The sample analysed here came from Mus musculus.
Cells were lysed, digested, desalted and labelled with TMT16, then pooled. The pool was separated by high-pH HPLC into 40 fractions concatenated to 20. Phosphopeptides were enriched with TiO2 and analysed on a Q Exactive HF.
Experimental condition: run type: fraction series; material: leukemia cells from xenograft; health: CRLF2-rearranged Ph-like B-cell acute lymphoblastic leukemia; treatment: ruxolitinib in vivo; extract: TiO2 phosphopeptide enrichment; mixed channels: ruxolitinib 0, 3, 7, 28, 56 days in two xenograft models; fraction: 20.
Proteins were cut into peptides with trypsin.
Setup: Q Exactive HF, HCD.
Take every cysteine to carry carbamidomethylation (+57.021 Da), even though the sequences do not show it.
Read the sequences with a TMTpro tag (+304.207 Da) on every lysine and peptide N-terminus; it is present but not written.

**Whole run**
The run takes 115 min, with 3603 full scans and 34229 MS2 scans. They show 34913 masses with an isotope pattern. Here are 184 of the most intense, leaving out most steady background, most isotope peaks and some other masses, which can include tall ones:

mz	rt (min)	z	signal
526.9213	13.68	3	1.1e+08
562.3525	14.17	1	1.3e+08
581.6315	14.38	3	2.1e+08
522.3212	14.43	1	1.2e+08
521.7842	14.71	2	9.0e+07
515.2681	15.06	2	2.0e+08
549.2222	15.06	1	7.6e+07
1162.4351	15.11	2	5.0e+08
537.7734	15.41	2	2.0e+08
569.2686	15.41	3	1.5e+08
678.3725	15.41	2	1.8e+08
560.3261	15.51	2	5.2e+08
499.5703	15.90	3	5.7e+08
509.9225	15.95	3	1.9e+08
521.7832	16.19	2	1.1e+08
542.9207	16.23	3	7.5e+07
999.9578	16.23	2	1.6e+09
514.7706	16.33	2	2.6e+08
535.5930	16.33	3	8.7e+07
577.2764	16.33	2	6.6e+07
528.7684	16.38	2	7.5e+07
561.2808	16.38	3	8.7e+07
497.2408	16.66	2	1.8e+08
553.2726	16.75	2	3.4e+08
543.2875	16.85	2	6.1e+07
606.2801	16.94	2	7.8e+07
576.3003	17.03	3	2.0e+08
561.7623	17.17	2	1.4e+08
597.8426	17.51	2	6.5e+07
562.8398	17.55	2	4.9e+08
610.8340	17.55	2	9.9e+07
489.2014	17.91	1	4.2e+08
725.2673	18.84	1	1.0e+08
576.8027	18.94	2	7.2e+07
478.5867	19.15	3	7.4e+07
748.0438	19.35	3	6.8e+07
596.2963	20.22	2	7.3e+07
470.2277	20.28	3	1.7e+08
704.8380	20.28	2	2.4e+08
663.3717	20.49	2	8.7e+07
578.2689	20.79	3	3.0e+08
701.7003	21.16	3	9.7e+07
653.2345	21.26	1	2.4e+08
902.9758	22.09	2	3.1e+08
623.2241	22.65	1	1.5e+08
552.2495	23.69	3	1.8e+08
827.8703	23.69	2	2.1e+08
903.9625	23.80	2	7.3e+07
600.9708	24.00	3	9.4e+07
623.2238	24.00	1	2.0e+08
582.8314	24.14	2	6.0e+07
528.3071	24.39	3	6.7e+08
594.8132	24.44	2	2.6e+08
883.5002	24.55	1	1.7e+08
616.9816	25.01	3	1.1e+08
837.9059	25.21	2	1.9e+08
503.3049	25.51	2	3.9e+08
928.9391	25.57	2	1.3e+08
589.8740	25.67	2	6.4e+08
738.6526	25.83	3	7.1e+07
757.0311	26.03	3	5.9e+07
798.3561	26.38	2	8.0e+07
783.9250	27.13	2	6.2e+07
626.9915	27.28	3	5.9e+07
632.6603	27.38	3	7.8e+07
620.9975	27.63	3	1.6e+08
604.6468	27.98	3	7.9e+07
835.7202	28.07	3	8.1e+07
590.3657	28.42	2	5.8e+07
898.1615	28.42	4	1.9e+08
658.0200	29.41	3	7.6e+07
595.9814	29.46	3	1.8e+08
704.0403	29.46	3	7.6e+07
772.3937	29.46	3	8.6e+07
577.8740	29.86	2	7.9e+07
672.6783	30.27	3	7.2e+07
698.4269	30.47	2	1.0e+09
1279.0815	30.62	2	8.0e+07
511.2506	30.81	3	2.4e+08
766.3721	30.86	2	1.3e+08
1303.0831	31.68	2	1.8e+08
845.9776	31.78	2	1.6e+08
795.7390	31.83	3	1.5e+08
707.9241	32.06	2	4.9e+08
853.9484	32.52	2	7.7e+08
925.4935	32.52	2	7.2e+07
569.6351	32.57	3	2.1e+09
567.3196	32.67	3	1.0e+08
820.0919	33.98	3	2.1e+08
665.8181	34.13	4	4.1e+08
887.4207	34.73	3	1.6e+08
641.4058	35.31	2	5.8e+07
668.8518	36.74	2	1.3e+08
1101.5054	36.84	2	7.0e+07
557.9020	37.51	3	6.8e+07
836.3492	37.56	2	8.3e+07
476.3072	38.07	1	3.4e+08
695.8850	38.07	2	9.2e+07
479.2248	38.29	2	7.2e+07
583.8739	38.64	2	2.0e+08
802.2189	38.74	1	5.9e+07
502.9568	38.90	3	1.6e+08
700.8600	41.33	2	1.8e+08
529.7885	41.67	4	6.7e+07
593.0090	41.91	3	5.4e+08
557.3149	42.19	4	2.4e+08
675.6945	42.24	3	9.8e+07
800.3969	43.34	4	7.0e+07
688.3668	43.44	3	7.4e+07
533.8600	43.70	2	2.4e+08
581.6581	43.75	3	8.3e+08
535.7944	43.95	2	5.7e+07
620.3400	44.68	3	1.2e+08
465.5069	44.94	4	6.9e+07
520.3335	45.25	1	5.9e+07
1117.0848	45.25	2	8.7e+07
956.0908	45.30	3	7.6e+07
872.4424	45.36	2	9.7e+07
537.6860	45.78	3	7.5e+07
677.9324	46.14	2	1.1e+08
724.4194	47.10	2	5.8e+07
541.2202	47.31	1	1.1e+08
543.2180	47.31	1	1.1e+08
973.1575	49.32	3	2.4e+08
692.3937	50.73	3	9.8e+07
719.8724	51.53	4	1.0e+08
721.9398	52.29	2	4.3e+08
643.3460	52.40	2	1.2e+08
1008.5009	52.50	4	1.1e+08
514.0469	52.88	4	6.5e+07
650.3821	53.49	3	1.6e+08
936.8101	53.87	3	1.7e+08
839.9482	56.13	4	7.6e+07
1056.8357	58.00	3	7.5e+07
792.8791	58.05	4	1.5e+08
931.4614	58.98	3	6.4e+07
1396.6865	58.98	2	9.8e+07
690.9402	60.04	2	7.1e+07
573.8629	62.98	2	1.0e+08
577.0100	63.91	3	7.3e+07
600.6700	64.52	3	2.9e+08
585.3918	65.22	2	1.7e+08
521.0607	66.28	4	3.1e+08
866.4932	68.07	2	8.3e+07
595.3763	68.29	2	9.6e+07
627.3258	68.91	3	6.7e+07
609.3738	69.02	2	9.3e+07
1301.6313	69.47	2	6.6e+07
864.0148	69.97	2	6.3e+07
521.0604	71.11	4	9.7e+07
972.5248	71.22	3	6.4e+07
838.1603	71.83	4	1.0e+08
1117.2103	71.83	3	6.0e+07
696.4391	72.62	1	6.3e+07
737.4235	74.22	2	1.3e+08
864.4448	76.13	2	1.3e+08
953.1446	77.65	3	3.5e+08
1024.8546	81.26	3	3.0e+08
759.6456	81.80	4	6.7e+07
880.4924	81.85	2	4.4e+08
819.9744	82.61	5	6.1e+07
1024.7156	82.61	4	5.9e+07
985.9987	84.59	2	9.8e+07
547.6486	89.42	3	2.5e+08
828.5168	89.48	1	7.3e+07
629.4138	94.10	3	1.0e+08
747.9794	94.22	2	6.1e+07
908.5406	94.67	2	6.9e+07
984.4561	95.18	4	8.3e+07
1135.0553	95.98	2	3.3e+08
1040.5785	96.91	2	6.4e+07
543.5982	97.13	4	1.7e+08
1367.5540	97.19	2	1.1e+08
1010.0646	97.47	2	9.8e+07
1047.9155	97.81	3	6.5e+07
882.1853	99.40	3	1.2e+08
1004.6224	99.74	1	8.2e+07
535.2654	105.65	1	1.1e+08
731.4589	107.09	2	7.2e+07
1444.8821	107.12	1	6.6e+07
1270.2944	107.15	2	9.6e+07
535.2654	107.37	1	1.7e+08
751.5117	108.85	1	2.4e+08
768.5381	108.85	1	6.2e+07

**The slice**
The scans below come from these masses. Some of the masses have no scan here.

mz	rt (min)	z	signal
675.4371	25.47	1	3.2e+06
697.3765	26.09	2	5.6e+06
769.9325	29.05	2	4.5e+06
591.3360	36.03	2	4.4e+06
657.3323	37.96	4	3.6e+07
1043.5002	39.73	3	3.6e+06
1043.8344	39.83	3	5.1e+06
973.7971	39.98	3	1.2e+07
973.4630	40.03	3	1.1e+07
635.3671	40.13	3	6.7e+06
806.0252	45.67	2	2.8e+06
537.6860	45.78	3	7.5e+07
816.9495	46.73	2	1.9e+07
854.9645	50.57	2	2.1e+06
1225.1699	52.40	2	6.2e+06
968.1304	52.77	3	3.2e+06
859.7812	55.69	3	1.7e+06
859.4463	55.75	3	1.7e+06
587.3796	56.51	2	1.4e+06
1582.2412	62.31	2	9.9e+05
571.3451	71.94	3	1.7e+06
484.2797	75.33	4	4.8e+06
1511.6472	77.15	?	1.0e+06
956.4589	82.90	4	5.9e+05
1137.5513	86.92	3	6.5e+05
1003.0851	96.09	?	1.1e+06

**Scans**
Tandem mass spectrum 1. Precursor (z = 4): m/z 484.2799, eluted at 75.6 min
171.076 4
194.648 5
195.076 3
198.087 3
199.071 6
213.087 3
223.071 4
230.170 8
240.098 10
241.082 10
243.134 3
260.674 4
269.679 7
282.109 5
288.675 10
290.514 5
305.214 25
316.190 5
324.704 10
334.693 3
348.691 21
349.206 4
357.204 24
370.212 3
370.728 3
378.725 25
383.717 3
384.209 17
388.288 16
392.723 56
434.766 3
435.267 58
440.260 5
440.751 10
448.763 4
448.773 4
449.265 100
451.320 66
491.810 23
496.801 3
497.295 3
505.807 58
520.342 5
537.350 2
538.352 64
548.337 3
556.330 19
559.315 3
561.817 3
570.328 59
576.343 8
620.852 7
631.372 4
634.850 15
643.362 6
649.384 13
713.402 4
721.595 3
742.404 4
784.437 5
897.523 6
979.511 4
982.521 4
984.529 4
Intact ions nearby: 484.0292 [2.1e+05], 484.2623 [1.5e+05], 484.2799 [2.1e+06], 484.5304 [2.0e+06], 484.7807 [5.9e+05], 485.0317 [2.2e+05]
Fragment ions: 451.32 -> y1 +K, 538.35 -> y2 +S, 269.68 -> y2 2+, 576.34 -> b2 +RD, 288.68 -> b2 2+, 713.40 -> b3 +H, 357.20 -> b3 2+, 784.44 -> b4 +A, 392.72 -> b4 2+, 897.52 -> b5 +L, 449.27 -> b5 2+, 505.81 -> b6 2+ +L, 570.33 -> b7 2+ +E, 634.85 -> b8 2+ +E, 520.34 -> y2-H2O, 260.67 -> y2-H2O 2+, 649.38 -> y3-NH3, 324.70 -> y3-H2O 2+, 559.32 -> b2-NH3, 348.69 -> b3-NH3 2+, 383.72 -> b4-H2O 2+, 384.21 -> b4-NH3 2+, 440.26 -> b5-H2O 2+, 440.75 -> b5-NH3 2+, 496.80 -> b6-H2O 2+, 497.30 -> b6-NH3 2+, 561.82 -> b7-NH3 2+, 243.13 -> int(LE), 305.21 -> tag ion
Peptide: RDHALLEEQSK
Confidence in the match: 99%
Other possibilities: n/a

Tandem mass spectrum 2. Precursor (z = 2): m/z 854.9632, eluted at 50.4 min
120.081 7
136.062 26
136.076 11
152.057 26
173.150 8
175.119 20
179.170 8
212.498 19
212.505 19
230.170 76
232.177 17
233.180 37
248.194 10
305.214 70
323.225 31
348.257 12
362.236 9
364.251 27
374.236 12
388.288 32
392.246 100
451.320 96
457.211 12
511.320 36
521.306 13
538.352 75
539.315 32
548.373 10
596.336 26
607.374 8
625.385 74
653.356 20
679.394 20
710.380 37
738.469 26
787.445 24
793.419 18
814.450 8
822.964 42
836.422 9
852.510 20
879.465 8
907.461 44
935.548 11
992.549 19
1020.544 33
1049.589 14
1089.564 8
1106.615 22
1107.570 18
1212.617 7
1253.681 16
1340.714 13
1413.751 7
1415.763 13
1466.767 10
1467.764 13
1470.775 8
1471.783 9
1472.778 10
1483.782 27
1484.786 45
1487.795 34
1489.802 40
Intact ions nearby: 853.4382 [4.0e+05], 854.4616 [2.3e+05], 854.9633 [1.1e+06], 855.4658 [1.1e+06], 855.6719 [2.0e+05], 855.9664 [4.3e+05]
Fragment ions: 451.32 -> y1 +K, 538.35 -> y2 +S, 625.39 -> y3 +S, 738.47 -> y4 +L, 852.51 -> y5 +N, 392.25 -> b1 +S, 539.32 -> b2 +F, 596.34 -> b3 +G, 653.36 -> b4 +G, 710.38 -> b5 +G, 607.37 -> y3-H2O, 935.55 -> y6-CH4SO, 1049.59 -> y8-CH4SO, 1106.62 -> y9-CH4SO, 1253.68 -> y10-CH4SO, 521.31 -> b2-H2O, 793.42 -> b6-CH4SO, 907.46 -> b7-CH4SO, 1020.54 -> b8-CH4SO, 1107.57 -> b9-CH4SO, 364.25 -> a1, 511.32 -> a2, 822.96 -> p-CH4SO 2+, 120.08 -> imm(F), 305.21 -> tag ion
Peptide: SFGGGM(ox)NLSSK
Confidence in the match: 99%
Other possibilities: n/a

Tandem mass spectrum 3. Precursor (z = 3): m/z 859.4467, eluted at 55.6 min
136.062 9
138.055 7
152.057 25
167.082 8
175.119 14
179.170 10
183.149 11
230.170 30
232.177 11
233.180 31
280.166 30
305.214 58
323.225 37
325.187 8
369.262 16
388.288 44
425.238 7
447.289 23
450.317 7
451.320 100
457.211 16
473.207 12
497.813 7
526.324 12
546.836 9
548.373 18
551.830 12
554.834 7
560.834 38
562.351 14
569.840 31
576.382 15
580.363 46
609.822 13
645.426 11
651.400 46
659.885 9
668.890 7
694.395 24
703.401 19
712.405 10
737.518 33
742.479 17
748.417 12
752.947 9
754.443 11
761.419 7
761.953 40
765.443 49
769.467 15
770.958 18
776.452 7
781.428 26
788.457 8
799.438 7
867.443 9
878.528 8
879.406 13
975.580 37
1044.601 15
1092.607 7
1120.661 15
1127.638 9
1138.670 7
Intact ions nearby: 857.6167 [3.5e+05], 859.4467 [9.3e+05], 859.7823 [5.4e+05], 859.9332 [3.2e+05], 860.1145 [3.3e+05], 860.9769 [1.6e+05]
Fragment ions: 451.32 -> y1 +K, 580.36 -> y2 +E, 651.40 -> y3 +A, 765.44 -> y4 +N, 878.53 -> y5 +I, 975.58 -> y6 +P, 737.52 -> b1 +K, 369.26 -> b1 2+, 562.35 -> y2-H2O, 748.42 -> y4-NH3, 1044.60 -> y7-H3PO4, 447.29 -> b3-H3PO4 2+, 497.81 -> b4-H3PO4 2+, 526.32 -> b5-H3PO4 2+, 1138.67 -> b6-H3PO4, 569.84 -> b6-H3PO4 2+, 609.82 -> b6-H2O 2+, 668.89 -> b8-H3PO4 2+, 325.19 -> int(PIN), 305.21 -> tag ion
Peptide: KSS(ph)TGSPTS(ph)PINAEK
Confidence in the match: 70%
Other possibilities: KS(ph)STGSPTS(ph)PINAEK (confidence 25%)
Same sequence; the site is what is uncertain.

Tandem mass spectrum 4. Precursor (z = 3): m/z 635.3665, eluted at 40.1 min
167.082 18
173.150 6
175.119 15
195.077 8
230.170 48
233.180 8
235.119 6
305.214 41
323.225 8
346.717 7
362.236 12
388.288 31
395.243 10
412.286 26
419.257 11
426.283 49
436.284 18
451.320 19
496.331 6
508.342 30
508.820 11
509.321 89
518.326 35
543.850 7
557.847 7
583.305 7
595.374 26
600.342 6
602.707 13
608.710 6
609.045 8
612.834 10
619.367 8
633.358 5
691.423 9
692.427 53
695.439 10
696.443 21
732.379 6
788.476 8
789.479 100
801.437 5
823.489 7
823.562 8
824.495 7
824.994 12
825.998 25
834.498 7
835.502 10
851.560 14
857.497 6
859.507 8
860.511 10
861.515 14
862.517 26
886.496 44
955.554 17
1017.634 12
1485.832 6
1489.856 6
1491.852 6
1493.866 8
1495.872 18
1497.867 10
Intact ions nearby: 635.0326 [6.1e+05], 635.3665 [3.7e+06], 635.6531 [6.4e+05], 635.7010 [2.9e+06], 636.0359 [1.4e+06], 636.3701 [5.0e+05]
Fragment ions: 451.32 -> y1 +K, 508.34 -> y2 +G, 595.37 -> y3 +S, 692.43 -> y4 +P, 346.72 -> y4 2+, 789.48 -> y5 +P, 395.24 -> y5 2+, 1485.83 -> y8 +KPS(ph), 362.24 -> b1 +G, 419.26 -> b2 +G, 851.56 -> b3 +K, 426.28 -> b3 2+, 955.55 -> y7-H3PO4, 1017.63 -> b5-H3PO4, 509.32 -> b5-H3PO4 2+, 557.85 -> b6-H3PO4 2+, 823.56 -> a3, 602.71 -> p-H3PO4 3+, 305.21 -> tag ion
Peptide: GGKPS(ph)PPSGK
Confidence in the match: 99%
Other possibilities: n/a

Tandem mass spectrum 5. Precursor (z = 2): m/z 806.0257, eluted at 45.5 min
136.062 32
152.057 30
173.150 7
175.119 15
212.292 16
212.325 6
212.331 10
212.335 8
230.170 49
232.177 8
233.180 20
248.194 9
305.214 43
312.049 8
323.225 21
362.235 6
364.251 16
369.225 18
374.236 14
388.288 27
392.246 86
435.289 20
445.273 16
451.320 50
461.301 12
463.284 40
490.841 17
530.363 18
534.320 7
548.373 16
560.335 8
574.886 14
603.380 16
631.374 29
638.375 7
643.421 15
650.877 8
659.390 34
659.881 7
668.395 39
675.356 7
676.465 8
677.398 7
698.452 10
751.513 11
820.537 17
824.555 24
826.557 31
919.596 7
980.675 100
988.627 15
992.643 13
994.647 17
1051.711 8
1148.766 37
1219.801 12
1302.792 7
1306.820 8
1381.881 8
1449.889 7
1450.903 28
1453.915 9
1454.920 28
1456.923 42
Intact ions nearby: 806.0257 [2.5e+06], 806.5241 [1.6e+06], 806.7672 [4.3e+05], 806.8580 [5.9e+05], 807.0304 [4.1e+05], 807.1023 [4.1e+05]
Fragment ions: 451.32 -> y1 +K, 980.68 -> y3 +PK, 1051.71 -> y4 +A, 1148.77 -> y5 +P, 574.89 -> y5 2+, 1219.80 -> y6 +A, 392.25 -> b1 +S, 463.28 -> b2 +A, 560.34 -> b3 +P, 631.37 -> b4 +A, 445.27 -> b2-H2O, 364.25 -> a1, 435.29 -> a2, 603.38 -> a4, 698.45 -> int(PAPK), 305.21 -> tag ion
Peptide: SAPAPKK
Confidence in the match: 99%
Other possibilities: n/a

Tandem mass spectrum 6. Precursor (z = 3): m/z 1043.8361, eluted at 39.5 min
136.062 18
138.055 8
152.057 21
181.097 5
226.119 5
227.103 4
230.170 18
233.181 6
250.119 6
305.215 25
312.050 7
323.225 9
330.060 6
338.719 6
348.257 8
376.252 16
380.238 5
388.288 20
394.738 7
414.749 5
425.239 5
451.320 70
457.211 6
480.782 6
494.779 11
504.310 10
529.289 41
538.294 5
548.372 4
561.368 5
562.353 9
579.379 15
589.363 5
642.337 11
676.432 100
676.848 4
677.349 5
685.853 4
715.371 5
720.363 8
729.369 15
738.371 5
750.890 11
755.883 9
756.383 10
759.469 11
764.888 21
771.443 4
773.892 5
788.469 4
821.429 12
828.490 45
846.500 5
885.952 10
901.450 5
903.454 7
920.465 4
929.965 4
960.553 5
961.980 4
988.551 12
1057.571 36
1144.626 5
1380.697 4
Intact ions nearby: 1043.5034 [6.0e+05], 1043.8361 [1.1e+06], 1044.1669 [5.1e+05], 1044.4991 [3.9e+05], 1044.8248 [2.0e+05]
Fragment ions: 451.32 -> y1 +K, 579.38 -> y2 +Q, 676.43 -> y3 +P, 338.72 -> y3 2+, 376.25 -> b1 +A, 504.31 -> b2 +Q, 788.47 -> b4 +QR, 394.74 -> b4 2+, 988.55 -> b6 +AE, 494.78 -> b6 2+, 561.37 -> y2-H2O, 562.35 -> y2-NH3, 759.47 -> y4-H3PO4, 380.24 -> y4-H3PO4 2+, 846.50 -> y5-H3PO4, 771.44 -> b4-NH3, 1057.57 -> b7-H3PO4, 529.29 -> b7-H3PO4 2+, 642.34 -> b9-H3PO4 2+, 821.43 -> b13-H3PO4 2+, 885.95 -> b14-H3PO4 2+, 348.26 -> a1, 960.55 -> a6, 226.12 -> int(PQ), 227.10 -> int(PE), 305.22 -> tag ion
Peptide: AQQRAES(ph)PETSAVESTQST(ph)PQK isolated at M+1
Confidence in the match: 90%
Other possibilities: n/a

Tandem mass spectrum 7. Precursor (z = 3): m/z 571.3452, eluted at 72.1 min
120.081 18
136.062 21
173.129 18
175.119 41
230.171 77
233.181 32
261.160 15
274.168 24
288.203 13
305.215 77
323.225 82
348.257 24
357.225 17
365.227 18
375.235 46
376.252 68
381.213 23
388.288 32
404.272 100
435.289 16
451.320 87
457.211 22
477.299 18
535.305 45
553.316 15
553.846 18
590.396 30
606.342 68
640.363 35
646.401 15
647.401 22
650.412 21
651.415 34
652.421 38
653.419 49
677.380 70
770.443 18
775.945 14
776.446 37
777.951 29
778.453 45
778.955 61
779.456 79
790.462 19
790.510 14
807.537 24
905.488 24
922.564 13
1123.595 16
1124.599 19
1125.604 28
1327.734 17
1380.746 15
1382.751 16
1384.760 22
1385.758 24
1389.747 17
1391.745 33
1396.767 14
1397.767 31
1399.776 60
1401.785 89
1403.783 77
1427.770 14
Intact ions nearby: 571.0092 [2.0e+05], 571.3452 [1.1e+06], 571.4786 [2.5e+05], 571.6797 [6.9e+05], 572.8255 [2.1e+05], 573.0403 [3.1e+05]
Fragment ions: 451.32 -> y1 +K, 807.54 -> y4 +SLR, 404.27 -> y4 2+, 922.56 -> y5 +D, 553.85 -> y7 2+ +AI, 376.25 -> b1 +A, 477.30 -> b2 +T, 606.34 -> b3 +E, 677.38 -> b4 +A, 790.46 -> b5 +I, 905.49 -> b6 +D, 590.40 -> y2-NH3, 790.51 -> y4-NH3, 348.26 -> a1, 357.23 -> int(SLR), 305.22 -> tag ion
Peptide: ATEAIDSLRK
Confidence in the match: 99%
Other possibilities: n/a

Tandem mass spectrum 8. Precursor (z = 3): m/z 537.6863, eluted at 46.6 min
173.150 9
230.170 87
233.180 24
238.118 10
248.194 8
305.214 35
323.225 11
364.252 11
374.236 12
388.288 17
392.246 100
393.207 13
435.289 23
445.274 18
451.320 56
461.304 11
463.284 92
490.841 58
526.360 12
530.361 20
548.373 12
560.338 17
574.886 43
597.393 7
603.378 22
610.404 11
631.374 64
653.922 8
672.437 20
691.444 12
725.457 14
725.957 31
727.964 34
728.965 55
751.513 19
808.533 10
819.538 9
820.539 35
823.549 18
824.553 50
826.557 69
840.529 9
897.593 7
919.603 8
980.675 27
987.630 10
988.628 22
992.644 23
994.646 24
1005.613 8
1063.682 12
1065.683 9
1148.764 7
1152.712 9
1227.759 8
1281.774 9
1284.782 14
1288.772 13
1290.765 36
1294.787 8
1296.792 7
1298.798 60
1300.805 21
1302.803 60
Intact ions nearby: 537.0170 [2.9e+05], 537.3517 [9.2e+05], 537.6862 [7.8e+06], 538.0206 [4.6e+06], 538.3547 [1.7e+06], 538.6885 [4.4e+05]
Same neutral mass as scan 5, in a different charge state. Shared peaks include scan 5's b1, b2, b3, b4, y1, y3, y5 and y5 2+.
Fragment ions: 451.32 -> y1 +K, 980.68 -> y3 +PK, 490.84 -> y3 2+, 526.36 -> y4 2+ +A, 1148.76 -> y5 +P, 574.89 -> y5 2+, 610.40 -> y6 2+ +A, 392.25 -> b1 +S, 463.28 -> b2 +A, 560.34 -> b3 +P, 631.37 -> b4 +A, 445.27 -> b2-H2O, 364.25 -> a1, 435.29 -> a2, 603.38 -> a4, 305.21 -> tag ion
Peptide: SAPAPKK
Confidence in the match: 99%
Other possibilities: n/a

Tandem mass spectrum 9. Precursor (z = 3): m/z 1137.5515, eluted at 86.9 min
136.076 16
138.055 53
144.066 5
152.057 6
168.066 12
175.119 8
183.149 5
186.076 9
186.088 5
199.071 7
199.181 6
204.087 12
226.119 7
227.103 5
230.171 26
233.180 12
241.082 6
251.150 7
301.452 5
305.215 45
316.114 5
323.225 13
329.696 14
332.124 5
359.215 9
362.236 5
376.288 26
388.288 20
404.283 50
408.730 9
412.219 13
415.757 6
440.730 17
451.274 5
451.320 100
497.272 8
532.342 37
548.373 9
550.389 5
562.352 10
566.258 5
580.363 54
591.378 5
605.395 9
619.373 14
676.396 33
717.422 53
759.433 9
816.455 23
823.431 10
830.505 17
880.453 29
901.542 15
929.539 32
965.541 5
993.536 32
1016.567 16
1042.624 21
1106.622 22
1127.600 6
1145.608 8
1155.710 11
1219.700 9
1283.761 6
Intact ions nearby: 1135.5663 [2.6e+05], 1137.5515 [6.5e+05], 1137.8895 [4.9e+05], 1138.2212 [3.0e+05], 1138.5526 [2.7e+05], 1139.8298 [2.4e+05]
Fragment ions: 451.32 -> y1 +K, 580.36 -> y2 +E, 717.42 -> y3 +H, 359.22 -> y3 2+, 830.51 -> y4 +I, 415.76 -> y4 2+, 1016.57 -> y6 +GE, 1145.61 -> y7 +E, 404.28 -> b1 +V, 532.34 -> b2 +Q, 619.37 -> b3 +S, 676.40 -> b4 +G, 823.43 -> b5 +M(ox), 880.45 -> b6 +G, 993.54 -> b7 +L, 1106.62 -> b8 +I, 1219.70 -> b9 +L, 562.35 -> y2-H2O, 1127.60 -> y7-H2O, 759.43 -> b5-CH4SO, 816.46 -> b6-CH4SO, 929.54 -> b7-CH4SO, 1042.62 -> b8-CH4SO, 1155.71 -> b9-CH4SO, 1283.76 -> b10-CH4SO, 376.29 -> a1, 591.38 -> a3, 965.54 -> a7, 186.09 -> int(QG), 251.15 -> int(IH), 316.11 -> int(EEG), 136.08 -> imm(Y), 305.22 -> tag ion
Peptide: VQSGM(ox)GLILQGYES(ph)GSEEEGEIHEK
Confidence in the match: 50%
Other possibilities: VQSGM(ox)GLILQGYESGS(ph)EEEGEIHEK (confidence 35%); VQSGM(ox)GLILQGY(ph)ESGSEEEGEIHEK (confidence 10%)
Same sequence; the site is what is uncertain.

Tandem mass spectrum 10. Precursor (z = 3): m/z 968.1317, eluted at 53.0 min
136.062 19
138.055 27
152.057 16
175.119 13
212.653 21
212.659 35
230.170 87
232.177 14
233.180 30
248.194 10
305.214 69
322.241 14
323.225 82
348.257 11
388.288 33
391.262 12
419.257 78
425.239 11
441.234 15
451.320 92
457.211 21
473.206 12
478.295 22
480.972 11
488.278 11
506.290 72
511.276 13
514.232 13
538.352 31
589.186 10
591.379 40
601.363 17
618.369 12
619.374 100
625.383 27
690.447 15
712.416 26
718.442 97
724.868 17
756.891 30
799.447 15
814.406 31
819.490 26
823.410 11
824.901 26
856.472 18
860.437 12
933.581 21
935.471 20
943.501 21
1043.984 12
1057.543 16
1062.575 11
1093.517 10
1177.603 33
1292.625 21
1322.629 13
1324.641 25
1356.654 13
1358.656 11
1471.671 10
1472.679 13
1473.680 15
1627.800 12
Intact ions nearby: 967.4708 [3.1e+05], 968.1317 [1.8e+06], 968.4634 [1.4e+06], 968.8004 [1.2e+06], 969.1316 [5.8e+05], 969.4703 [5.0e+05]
Fragment ions: 451.32 -> y1 +K, 538.35 -> y2 +S, 625.38 -> y3 +S, 712.42 -> y4 +S, 799.45 -> y5 +S, 856.47 -> y6 +G, 943.50 -> y7 +S, 1057.54 -> y8 +N, 419.26 -> b1 +N, 506.29 -> b2 +S, 619.37 -> b3 +L, 718.44 -> b4 +V, 819.49 -> b5 +T, 1062.58 -> b8 +GGE, 1177.60 -> b9 +D, 1292.63 -> b10 +D, 724.87 -> b11 2+ +R, 756.89 -> y12-H3PO4 2+, 1627.80 -> y13-H3PO4, 814.41 -> y13-H3PO4 2+, 1043.98 -> y18-H3PO4 2+, 1093.52 -> y19-H3PO4 2+, 488.28 -> b2-H2O, 601.36 -> b3-H2O, 824.90 -> b13-H3PO4 2+, 391.26 -> a1, 478.30 -> a2, 591.38 -> a3, 690.45 -> a4, 935.47 -> p-H3PO4 3+, 305.21 -> tag ion
Peptide: NSLVTGGEDDRMS(ph)VNSGSSSSK
Confidence in the match: 99%
Other possibilities: n/a

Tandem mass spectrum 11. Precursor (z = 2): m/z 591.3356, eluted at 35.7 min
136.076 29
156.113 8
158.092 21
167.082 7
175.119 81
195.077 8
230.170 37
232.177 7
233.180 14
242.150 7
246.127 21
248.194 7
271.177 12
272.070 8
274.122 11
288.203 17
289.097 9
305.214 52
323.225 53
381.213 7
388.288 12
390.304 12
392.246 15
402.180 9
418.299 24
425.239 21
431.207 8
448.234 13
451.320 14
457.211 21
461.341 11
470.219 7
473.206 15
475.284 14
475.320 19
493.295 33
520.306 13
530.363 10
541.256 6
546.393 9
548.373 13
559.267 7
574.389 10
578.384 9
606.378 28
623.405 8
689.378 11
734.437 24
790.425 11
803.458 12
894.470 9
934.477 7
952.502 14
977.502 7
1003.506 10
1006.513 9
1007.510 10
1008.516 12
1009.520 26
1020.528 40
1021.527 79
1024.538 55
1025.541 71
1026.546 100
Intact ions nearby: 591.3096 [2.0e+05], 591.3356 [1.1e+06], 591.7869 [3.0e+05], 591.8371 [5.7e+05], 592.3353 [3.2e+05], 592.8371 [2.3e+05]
Fragment ions: 175.12 -> y1 +R, 288.20 -> y2 +I, 448.23 -> y3 +C, 689.38 -> y5 +LQ, 790.43 -> y6 +T, 392.25 -> b1 +S, 493.30 -> b2 +T, 606.38 -> b3 +L, 734.44 -> b4 +Q, 894.47 -> b5 +C, 158.09 -> y1-NH3, 271.18 -> y2-NH3, 431.21 -> y3-NH3, 559.27 -> y4-NH3, 475.28 -> b2-H2O, 578.38 -> a3, 402.18 -> int(LQC), 305.21 -> tag ion
Peptide: STLQCIR
Confidence in the match: 99%
Other possibilities: n/a

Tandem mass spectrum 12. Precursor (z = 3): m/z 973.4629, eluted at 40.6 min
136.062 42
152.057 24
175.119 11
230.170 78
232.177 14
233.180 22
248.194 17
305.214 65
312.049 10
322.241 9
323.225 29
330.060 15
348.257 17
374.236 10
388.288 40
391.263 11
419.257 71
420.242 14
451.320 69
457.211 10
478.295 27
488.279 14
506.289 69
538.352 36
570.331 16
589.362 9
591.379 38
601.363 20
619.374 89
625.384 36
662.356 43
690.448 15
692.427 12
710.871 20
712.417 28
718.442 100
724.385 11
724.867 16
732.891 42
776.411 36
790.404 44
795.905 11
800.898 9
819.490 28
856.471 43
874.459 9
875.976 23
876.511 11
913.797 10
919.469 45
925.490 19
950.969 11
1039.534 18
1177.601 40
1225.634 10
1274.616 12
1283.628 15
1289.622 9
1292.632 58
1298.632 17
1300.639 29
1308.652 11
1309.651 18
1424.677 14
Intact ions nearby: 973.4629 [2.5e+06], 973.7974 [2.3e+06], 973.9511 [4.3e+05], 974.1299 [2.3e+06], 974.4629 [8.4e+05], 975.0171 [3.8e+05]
Relative to scan 10, this peptide measures about 15.99 Da heavier. Shared peaks include scan 10's b9, b10, b11 2+, y1, y2, y3, y4 and y6.
Fragment ions: 451.32 -> y1 +K, 538.35 -> y2 +S, 625.38 -> y3 +S, 712.42 -> y4 +S, 856.47 -> y6 +GS, 419.26 -> b1 +N, 506.29 -> b2 +S, 619.37 -> b3 +L, 718.44 -> b4 +V, 819.49 -> b5 +T, 876.51 -> b6 +G, 1177.60 -> b9 +GED, 1292.63 -> b10 +D, 724.87 -> b11 2+ +R, 925.49 -> y7-H3PO4, 1039.53 -> y8-H3PO4, 1225.63 -> y10-H3PO4, 488.28 -> b2-H2O, 601.36 -> b3-H2O, 1274.62 -> b10-H2O, 391.26 -> a1, 478.30 -> a2, 591.38 -> a3, 690.45 -> a4, 305.21 -> tag ion
Peptide: NSLVTGGEDDRM(ox)SVNS(ph)GSSSSK
Confidence in the match: 90%
Other possibilities: NSLVTGGEDDRM(ox)SVNSGS(ph)SSSK (confidence 5%)
Same sequence; the site is what is uncertain.

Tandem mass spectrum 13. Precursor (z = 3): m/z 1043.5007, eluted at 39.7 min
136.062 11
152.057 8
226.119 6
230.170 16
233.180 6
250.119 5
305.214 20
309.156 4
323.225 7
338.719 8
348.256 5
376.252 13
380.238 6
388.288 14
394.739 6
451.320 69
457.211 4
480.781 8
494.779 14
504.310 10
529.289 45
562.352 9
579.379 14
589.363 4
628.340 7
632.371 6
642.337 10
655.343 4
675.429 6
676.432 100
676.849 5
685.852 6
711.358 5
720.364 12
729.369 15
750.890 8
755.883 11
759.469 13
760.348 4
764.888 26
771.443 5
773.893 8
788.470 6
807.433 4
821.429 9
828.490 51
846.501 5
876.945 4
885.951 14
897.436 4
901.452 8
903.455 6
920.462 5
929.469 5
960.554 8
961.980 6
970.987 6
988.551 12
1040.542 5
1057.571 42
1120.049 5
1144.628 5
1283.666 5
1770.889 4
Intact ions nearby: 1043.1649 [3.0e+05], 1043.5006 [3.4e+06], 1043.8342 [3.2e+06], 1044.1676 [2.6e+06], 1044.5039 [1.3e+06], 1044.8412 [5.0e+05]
Fragment ions: 451.32 -> y1 +K, 579.38 -> y2 +Q, 676.43 -> y3 +P, 338.72 -> y3 2+, 376.25 -> b1 +A, 504.31 -> b2 +Q, 632.37 -> b3 +Q, 788.47 -> b4 +R, 394.74 -> b4 2+, 988.55 -> b6 +AE, 494.78 -> b6 2+, 562.35 -> y2-NH3, 759.47 -> y4-H3PO4, 380.24 -> y4-H3PO4 2+, 846.50 -> y5-H3PO4, 771.44 -> b4-NH3, 1057.57 -> b7-H3PO4, 529.29 -> b7-H3PO4 2+, 1283.67 -> b9-H3PO4, 642.34 -> b9-H3PO4 2+, 821.43 -> b13-H3PO4 2+, 1770.89 -> b14-H3PO4, 885.95 -> b14-H3PO4 2+, 929.47 -> b15-H3PO4 2+, 348.26 -> a1, 960.55 -> a6, 226.12 -> int(PQ), 305.21 -> tag ion
Peptide: AQQRAES(ph)PETSAVESTQST(ph)PQK
Confidence in the match: 98%
Other possibilities: n/a

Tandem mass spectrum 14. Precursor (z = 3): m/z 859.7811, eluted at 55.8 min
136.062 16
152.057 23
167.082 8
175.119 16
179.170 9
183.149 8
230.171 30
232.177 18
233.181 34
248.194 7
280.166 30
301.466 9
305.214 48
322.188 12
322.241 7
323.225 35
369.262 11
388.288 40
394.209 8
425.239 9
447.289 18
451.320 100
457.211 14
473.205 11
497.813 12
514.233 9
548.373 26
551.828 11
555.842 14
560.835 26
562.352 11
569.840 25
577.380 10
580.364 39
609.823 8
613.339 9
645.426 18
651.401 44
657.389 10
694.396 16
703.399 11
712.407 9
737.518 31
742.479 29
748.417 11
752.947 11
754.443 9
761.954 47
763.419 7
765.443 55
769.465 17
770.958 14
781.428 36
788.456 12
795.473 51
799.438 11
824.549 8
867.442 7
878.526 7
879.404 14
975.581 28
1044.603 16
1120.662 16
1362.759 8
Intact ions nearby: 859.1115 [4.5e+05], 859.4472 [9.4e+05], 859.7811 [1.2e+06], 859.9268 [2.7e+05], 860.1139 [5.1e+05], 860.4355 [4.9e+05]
Fragment ions: 451.32 -> y1 +K, 580.36 -> y2 +E, 651.40 -> y3 +A, 765.44 -> y4 +N, 878.53 -> y5 +I, 975.58 -> y6 +P, 737.52 -> b1 +K, 369.26 -> b1 2+, 824.55 -> b2 +S, 562.35 -> y2-H2O, 748.42 -> y4-NH3, 1044.60 -> y7-H3PO4, 447.29 -> b3-H3PO4 2+, 497.81 -> b4-H3PO4 2+, 569.84 -> b6-H3PO4 2+, 609.82 -> b6-H2O 2+, 305.21 -> tag ion
Peptide: KSS(ph)TGSPTS(ph)PINAEK isolated at M+1
Confidence in the match: 75%
Other possibilities: KSS(ph)TGS(ph)PTSPINAEK isolated at M+1 (confidence 15%)
Same sequence; the site is what is uncertain.

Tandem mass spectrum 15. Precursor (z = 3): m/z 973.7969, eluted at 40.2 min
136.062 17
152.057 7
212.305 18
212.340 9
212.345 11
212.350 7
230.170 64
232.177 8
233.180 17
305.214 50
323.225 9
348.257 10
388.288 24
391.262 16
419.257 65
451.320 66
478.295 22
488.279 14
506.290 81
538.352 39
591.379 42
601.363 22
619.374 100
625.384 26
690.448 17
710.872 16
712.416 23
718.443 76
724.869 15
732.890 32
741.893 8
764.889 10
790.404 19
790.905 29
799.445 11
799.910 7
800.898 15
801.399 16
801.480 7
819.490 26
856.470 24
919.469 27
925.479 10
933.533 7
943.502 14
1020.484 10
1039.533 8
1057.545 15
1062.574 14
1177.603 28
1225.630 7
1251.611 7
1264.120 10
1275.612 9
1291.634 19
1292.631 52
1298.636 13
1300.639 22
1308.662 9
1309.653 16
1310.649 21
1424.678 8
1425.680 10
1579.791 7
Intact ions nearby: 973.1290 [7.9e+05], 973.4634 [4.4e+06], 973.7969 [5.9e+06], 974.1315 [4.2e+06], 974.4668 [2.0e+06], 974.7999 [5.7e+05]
Fragment ions: 451.32 -> y1 +K, 538.35 -> y2 +S, 625.38 -> y3 +S, 712.42 -> y4 +S, 799.45 -> y5 +S, 856.47 -> y6 +G, 943.50 -> y7 +S, 1057.55 -> y8 +N, 419.26 -> b1 +N, 506.29 -> b2 +S, 619.37 -> b3 +L, 718.44 -> b4 +V, 819.49 -> b5 +T, 933.53 -> b7 +GG, 1062.57 -> b8 +E, 1177.60 -> b9 +D, 1292.63 -> b10 +D, 724.87 -> b11 2+ +R, 1039.53 -> y8-H2O, 1225.63 -> y10-H3PO4, 764.89 -> y12-H3PO4 2+, 488.28 -> b2-H2O, 601.36 -> b3-H2O, 801.48 -> b5-H2O, 1275.61 -> b10-NH3, 391.26 -> a1, 478.30 -> a2, 591.38 -> a3, 690.45 -> a4, 305.21 -> tag ion
Peptide: NSLVTGGEDDRM(ox)S(ph)VNSGSSSSK isolated at M+1
Confidence in the match: 95%
Other possibilities: n/a

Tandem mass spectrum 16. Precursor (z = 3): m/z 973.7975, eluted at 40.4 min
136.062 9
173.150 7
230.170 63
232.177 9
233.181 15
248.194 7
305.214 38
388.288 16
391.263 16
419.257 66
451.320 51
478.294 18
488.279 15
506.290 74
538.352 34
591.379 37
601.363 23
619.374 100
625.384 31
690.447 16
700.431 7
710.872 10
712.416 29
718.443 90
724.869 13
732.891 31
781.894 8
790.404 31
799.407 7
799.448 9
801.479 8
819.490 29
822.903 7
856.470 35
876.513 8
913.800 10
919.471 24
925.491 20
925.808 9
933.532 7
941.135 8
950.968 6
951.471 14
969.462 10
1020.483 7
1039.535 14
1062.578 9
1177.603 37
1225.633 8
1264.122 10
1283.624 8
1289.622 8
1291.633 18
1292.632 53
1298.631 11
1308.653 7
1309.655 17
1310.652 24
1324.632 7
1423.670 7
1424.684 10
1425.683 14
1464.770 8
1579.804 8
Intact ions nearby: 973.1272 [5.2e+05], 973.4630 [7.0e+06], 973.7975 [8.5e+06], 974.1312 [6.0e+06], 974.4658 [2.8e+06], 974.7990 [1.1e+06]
Fragment ions: 451.32 -> y1 +K, 538.35 -> y2 +S, 625.38 -> y3 +S, 712.42 -> y4 +S, 799.45 -> y5 +S, 856.47 -> y6 +G, 419.26 -> b1 +N, 506.29 -> b2 +S, 619.37 -> b3 +L, 718.44 -> b4 +V, 819.49 -> b5 +T, 876.51 -> b6 +G, 933.53 -> b7 +G, 1062.58 -> b8 +E, 1177.60 -> b9 +D, 1292.63 -> b10 +D, 724.87 -> b11 2+ +R, 925.49 -> y7-H3PO4, 1039.54 -> y8-H3PO4, 1225.63 -> y10-H3PO4, 488.28 -> b2-H2O, 601.36 -> b3-H2O, 700.43 -> b4-H2O, 801.48 -> b5-H2O, 391.26 -> a1, 478.29 -> a2, 591.38 -> a3, 690.45 -> a4, 305.21 -> tag ion
Peptide: NSLVTGGEDDRM(ox)SVNS(ph)GSSSSK isolated at M+1
Confidence in the match: 98%
Other possibilities: n/a

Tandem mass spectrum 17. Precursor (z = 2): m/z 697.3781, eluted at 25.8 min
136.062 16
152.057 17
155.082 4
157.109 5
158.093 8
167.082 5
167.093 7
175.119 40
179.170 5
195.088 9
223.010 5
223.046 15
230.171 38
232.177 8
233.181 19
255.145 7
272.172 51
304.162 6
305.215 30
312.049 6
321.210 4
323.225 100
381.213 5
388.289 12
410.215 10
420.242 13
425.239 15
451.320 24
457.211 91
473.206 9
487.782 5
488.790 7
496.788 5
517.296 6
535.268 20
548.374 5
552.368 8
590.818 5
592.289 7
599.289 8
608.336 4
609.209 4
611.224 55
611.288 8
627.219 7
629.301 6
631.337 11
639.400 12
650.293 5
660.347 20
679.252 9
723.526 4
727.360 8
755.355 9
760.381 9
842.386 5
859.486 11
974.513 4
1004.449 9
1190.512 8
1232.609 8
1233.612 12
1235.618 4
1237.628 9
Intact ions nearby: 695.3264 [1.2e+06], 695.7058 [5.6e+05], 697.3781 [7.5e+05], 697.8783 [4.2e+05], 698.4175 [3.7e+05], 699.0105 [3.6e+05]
Fragment ions: 451.32 -> y1 +K, 552.37 -> y2 +T, 639.40 -> y3 +S, 859.49 -> y5 +GY, 974.51 -> y6 +D, 420.24 -> b1 +D, 535.27 -> b2 +D, 592.29 -> b3 +G, 755.36 -> b4 +Y, 842.39 -> b5 +S, 727.36 -> a4, 305.22 -> tag ion
Peptide: DDGYSTK
Confidence in the match: 90%
Other possibilities: n/a

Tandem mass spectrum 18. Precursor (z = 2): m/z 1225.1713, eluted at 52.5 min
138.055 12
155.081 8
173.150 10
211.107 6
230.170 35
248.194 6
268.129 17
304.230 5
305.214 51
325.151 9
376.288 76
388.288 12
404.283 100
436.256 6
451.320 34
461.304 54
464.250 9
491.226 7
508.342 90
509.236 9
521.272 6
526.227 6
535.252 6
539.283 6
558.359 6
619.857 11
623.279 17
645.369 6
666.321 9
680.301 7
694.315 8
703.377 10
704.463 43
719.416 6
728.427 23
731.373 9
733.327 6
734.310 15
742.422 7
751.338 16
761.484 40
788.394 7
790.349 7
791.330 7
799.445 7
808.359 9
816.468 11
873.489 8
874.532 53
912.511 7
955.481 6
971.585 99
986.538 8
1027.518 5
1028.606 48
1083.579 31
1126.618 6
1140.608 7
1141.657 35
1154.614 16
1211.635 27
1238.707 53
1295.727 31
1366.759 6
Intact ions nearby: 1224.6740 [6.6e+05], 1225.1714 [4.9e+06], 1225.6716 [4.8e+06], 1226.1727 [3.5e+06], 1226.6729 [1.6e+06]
Fragment ions: 451.32 -> y1 +K, 508.34 -> y2 +G, 704.46 -> y4 +PV, 761.48 -> y5 +G, 874.53 -> y6 +P(ox), 971.59 -> y7 +P, 1028.61 -> y8 +G, 1141.66 -> y9 +P(ox), 1238.71 -> y10 +P, 619.86 -> y10 2+, 1295.73 -> y11 +G, 1366.76 -> y12 +A, 404.28 -> b1 +V, 461.30 -> b2 +G, 558.36 -> b3 +P, 728.43 -> b5 +P(ox)G, 912.51 -> b7 +PS, 1083.58 -> b9 +GN, 1154.61 -> b10 +A, 1211.64 -> b11 +G, 376.29 -> a1, 1126.62 -> a10, 155.08 -> int(GP), 211.11 -> int(PP(ox)), 268.13 -> int(GPP(ox)), 325.15 -> int(GPP(ox)G), 464.25 -> int(PP(ox)GPV), 509.24 -> int(PP(ox)GPSG), 521.27 -> int(PP(ox)GPVG), 526.23 -> int(P(ox)GPSGN), 535.25 -> int(PP(ox)GPP(ox)G), 305.21 -> tag ion
Peptide: VGPP(ox)GPSGNAGPP(ox)GPP(ox)GPVGK
Confidence in the match: 70%
Other possibilities: something unlisted (confidence 30%)

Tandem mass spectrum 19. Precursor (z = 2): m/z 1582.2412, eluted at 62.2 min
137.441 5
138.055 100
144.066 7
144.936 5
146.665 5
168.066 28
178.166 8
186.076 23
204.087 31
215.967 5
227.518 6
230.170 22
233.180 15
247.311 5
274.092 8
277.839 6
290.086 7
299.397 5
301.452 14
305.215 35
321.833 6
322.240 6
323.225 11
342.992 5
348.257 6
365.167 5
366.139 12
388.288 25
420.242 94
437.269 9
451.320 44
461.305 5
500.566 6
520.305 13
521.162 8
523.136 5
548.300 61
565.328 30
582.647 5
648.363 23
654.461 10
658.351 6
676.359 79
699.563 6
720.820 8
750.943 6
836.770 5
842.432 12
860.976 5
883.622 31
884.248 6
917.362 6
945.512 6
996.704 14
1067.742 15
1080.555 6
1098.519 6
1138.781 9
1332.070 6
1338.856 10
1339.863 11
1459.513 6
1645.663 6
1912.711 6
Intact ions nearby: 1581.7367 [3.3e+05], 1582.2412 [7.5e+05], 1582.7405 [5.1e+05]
Fragment ions: 451.32 -> y1 +K, 883.62 -> y2 +K, 996.70 -> y3 +L, 1067.74 -> y4 +A, 1138.78 -> y5 +A, 1338.86 -> y7 +AE, 420.24 -> b1 +D, 548.30 -> b2 +Q, 676.36 -> b3 +Q, 658.35 -> b3-H2O, 842.43 -> b5-H3PO4, 520.31 -> a2, 648.36 -> a3, 305.22 -> tag ion, 1339.86 -> y7 isotope
Peptide: DQQPS(ph)GS(ph)EGEDDDAEAALKK isolated at M+1
Confidence in the match: 99%
Other possibilities: n/a

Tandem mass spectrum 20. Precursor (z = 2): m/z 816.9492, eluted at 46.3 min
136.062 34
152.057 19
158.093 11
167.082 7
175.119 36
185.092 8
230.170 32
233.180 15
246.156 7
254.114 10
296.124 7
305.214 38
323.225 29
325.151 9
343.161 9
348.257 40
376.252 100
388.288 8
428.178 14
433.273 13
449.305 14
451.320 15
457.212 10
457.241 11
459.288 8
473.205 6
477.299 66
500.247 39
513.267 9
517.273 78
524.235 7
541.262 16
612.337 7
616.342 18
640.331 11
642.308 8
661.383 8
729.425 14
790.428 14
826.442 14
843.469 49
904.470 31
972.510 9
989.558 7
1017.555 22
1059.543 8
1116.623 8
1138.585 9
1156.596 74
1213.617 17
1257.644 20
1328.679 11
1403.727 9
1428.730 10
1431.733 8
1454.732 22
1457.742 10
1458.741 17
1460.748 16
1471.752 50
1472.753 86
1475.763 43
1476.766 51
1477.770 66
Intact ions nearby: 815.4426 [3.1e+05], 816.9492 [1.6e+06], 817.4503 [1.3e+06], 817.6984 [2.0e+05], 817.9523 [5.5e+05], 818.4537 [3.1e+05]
Fragment ions: 175.12 -> y1 +R, 246.16 -> y2 +A, 517.27 -> y5 +PSS, 616.34 -> y6 +V, 729.43 -> y7 +L, 843.47 -> y8 +N, 972.51 -> y9 +E, 1059.54 -> y10 +S, 1156.60 -> y11 +P, 1257.64 -> y12 +T, 376.25 -> b1 +A, 477.30 -> b2 +T, 661.38 -> b4 +PS, 790.43 -> b5 +E, 904.47 -> b6 +N, 1017.56 -> b7 +L, 1116.62 -> b8 +V, 158.09 -> y1-NH3, 500.25 -> y5-NH3, 826.44 -> y8-NH3, 1138.59 -> y11-H2O, 459.29 -> b2-H2O, 348.26 -> a1, 449.31 -> a2, 989.56 -> a7, 167.08 -> int(PS-H2O), 185.09 -> int(PS), 343.16 -> int(PSSA), 428.18 -> int(PSEN), 541.26 -> int(PSENL), 640.33 -> int(PSENLV), 305.21 -> tag ion
Peptide: ATPSENLVPSSAR
Confidence in the match: 99%
Other possibilities: n/a

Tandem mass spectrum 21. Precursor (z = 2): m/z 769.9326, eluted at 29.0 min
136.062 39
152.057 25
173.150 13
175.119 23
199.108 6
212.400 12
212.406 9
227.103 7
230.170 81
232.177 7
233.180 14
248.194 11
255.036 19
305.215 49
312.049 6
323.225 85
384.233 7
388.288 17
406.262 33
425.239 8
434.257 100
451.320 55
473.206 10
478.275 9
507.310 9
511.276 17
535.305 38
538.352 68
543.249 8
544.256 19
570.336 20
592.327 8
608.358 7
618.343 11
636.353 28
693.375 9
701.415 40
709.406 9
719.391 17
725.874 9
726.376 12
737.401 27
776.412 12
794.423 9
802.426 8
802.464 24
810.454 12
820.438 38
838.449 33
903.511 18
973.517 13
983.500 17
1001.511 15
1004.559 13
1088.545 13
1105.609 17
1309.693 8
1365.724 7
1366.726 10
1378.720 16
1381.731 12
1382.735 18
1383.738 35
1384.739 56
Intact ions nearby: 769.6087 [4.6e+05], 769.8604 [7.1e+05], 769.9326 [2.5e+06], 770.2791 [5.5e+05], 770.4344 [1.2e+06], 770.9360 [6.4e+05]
Fragment ions: 451.32 -> y1 +K, 538.35 -> y2 +S, 701.42 -> y3 +Y, 802.46 -> y4 +T, 903.51 -> y5 +T, 1004.56 -> y6 +T, 1105.61 -> y7 +T, 434.26 -> b1 +E, 535.31 -> b2 +T, 636.35 -> b3 +T, 737.40 -> b4 +T, 838.45 -> b5 +T, 1001.51 -> b6 +Y, 1088.55 -> b7 +S, 618.34 -> b3-H2O, 719.39 -> b4-H2O, 820.44 -> b5-H2O, 983.50 -> b6-H2O, 406.26 -> a1, 507.31 -> a2, 608.36 -> a3, 709.41 -> a4, 810.45 -> a5, 973.52 -> a6, 305.22 -> tag ion
Peptide: ETTTTYSK
Confidence in the match: 99%
Other possibilities: n/a

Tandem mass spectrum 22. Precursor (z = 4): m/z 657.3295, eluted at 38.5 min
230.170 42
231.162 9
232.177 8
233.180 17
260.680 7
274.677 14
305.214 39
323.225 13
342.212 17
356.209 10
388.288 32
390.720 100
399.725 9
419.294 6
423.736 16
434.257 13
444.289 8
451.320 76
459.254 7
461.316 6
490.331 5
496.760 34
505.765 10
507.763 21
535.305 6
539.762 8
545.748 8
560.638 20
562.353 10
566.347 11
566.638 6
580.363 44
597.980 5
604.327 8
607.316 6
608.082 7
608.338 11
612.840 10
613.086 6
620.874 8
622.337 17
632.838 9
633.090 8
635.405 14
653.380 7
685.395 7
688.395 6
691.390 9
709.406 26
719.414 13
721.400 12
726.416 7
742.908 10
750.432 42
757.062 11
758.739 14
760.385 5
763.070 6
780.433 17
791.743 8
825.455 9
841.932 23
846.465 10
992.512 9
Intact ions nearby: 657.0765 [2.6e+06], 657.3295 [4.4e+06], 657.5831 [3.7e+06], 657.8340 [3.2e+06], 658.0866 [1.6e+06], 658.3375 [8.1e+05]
Fragment ions: 451.32 -> y1 +K, 566.35 -> y2 +D, 653.38 -> y3 +S, 750.43 -> y4 +P, 461.32 -> b1 +R, 231.16 -> b1 2+, 274.68 -> b2 2+ +S, 356.21 -> b3 2+ +Y, 545.75 -> b6 2+ +S(ph)PD, 719.41 -> y8-H3PO4 2+, 825.46 -> y10-H3PO4 2+, 780.43 -> b4-H3PO4, 390.72 -> b4-H3PO4 2+, 992.51 -> b6-H3PO4, 496.76 -> b6-H3PO4 2+, 305.21 -> tag ion
Peptide: RSYS(ph)PDGKES(ph)PSDK isolated at M+1
Confidence in the match: 90%
Other possibilities: n/a

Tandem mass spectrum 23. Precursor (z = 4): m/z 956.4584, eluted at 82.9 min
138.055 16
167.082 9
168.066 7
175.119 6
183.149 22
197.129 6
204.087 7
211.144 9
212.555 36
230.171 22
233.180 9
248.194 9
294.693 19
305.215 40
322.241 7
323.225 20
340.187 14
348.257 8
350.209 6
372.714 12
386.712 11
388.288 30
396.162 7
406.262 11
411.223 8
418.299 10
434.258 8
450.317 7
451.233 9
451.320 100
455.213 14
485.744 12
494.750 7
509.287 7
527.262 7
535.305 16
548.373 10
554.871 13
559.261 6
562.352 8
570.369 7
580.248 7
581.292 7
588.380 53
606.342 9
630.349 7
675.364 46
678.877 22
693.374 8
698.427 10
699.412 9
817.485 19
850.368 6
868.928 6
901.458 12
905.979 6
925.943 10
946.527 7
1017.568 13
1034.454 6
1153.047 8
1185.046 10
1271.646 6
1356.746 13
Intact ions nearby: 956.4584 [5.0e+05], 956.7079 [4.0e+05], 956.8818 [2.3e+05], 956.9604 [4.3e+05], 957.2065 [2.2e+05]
Fragment ions: 451.32 -> y1 +K, 588.38 -> y2 +H, 294.69 -> y2 2+, 817.49 -> y4 +TQ, 946.53 -> y5 +E, 1017.57 -> y6 +A, 509.29 -> y6 2+, 630.35 -> y8 2+ +LE, 1356.75 -> y9 +P, 678.88 -> y9 2+, 406.26 -> b1 +T, 535.31 -> b2 +E, 606.34 -> b3 +A, 570.37 -> y2-H2O, 698.43 -> y3-H2O, 699.41 -> y3-NH3, 350.21 -> y3-NH3 2+, 675.36 -> b4-H3PO4, 901.46 -> b6-H3PO4, 183.15 -> int(PL-CO), 211.14 -> int(PL), 340.19 -> int(PLE), 396.16 -> int(HGSN), 411.22 -> int(PLEA), 455.21 -> int(IEDP), 580.25 -> int(PSHGSN), 305.22 -> tag ion
Peptide: TEAS(ph)PESMLSPSHGSNLIEDPLEAETQHK
Confidence in the match: 90%
Other possibilities: n/a

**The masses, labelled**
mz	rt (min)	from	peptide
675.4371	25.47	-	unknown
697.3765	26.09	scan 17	DDGYSTK
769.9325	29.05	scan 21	ETTTTYSK
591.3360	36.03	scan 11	STLQCIR
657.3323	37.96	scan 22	RSYS(ph)PDGKES(ph)PSDK isolated at M+1
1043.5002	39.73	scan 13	AQQRAES(ph)PETSAVESTQST(ph)PQK
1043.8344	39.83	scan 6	AQQRAES(ph)PETSAVESTQST(ph)PQK isolated at M+1
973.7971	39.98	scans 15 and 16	NSLVTGGEDDRM(ox)SVNS(ph)GSSSSK isolated at M+1
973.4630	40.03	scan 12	NSLVTGGEDDRM(ox)SVNS(ph)GSSSSK (site uncertain)
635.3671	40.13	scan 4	GGKPS(ph)PPSGK
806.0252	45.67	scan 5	SAPAPKK
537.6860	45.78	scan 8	SAPAPKK
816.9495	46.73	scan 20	ATPSENLVPSSAR
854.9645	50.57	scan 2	SFGGGM(ox)NLSSK
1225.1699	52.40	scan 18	VGPP(ox)GPSGNAGPP(ox)GPP(ox)GPVGK (uncertain)
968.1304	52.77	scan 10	NSLVTGGEDDRMS(ph)VNSGSSSSK
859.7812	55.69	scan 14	KSS(ph)TGSPTS(ph)PINAEK isolated at M+1 (site uncertain)
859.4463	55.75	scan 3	KSS(ph)TGSPTS(ph)PINAEK (site uncertain)
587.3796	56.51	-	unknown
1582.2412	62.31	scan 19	DQQPS(ph)GS(ph)EGEDDDAEAALKK isolated at M+1
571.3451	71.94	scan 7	ATEAIDSLRK
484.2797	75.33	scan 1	RDHALLEEQSK
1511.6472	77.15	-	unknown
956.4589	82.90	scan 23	TEAS(ph)PESMLSPSHGSNLIEDPLEAETQHK
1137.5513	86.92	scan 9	VQSGM(ox)GLILQGYES(ph)GSEEEGEIHEK (site uncertain)
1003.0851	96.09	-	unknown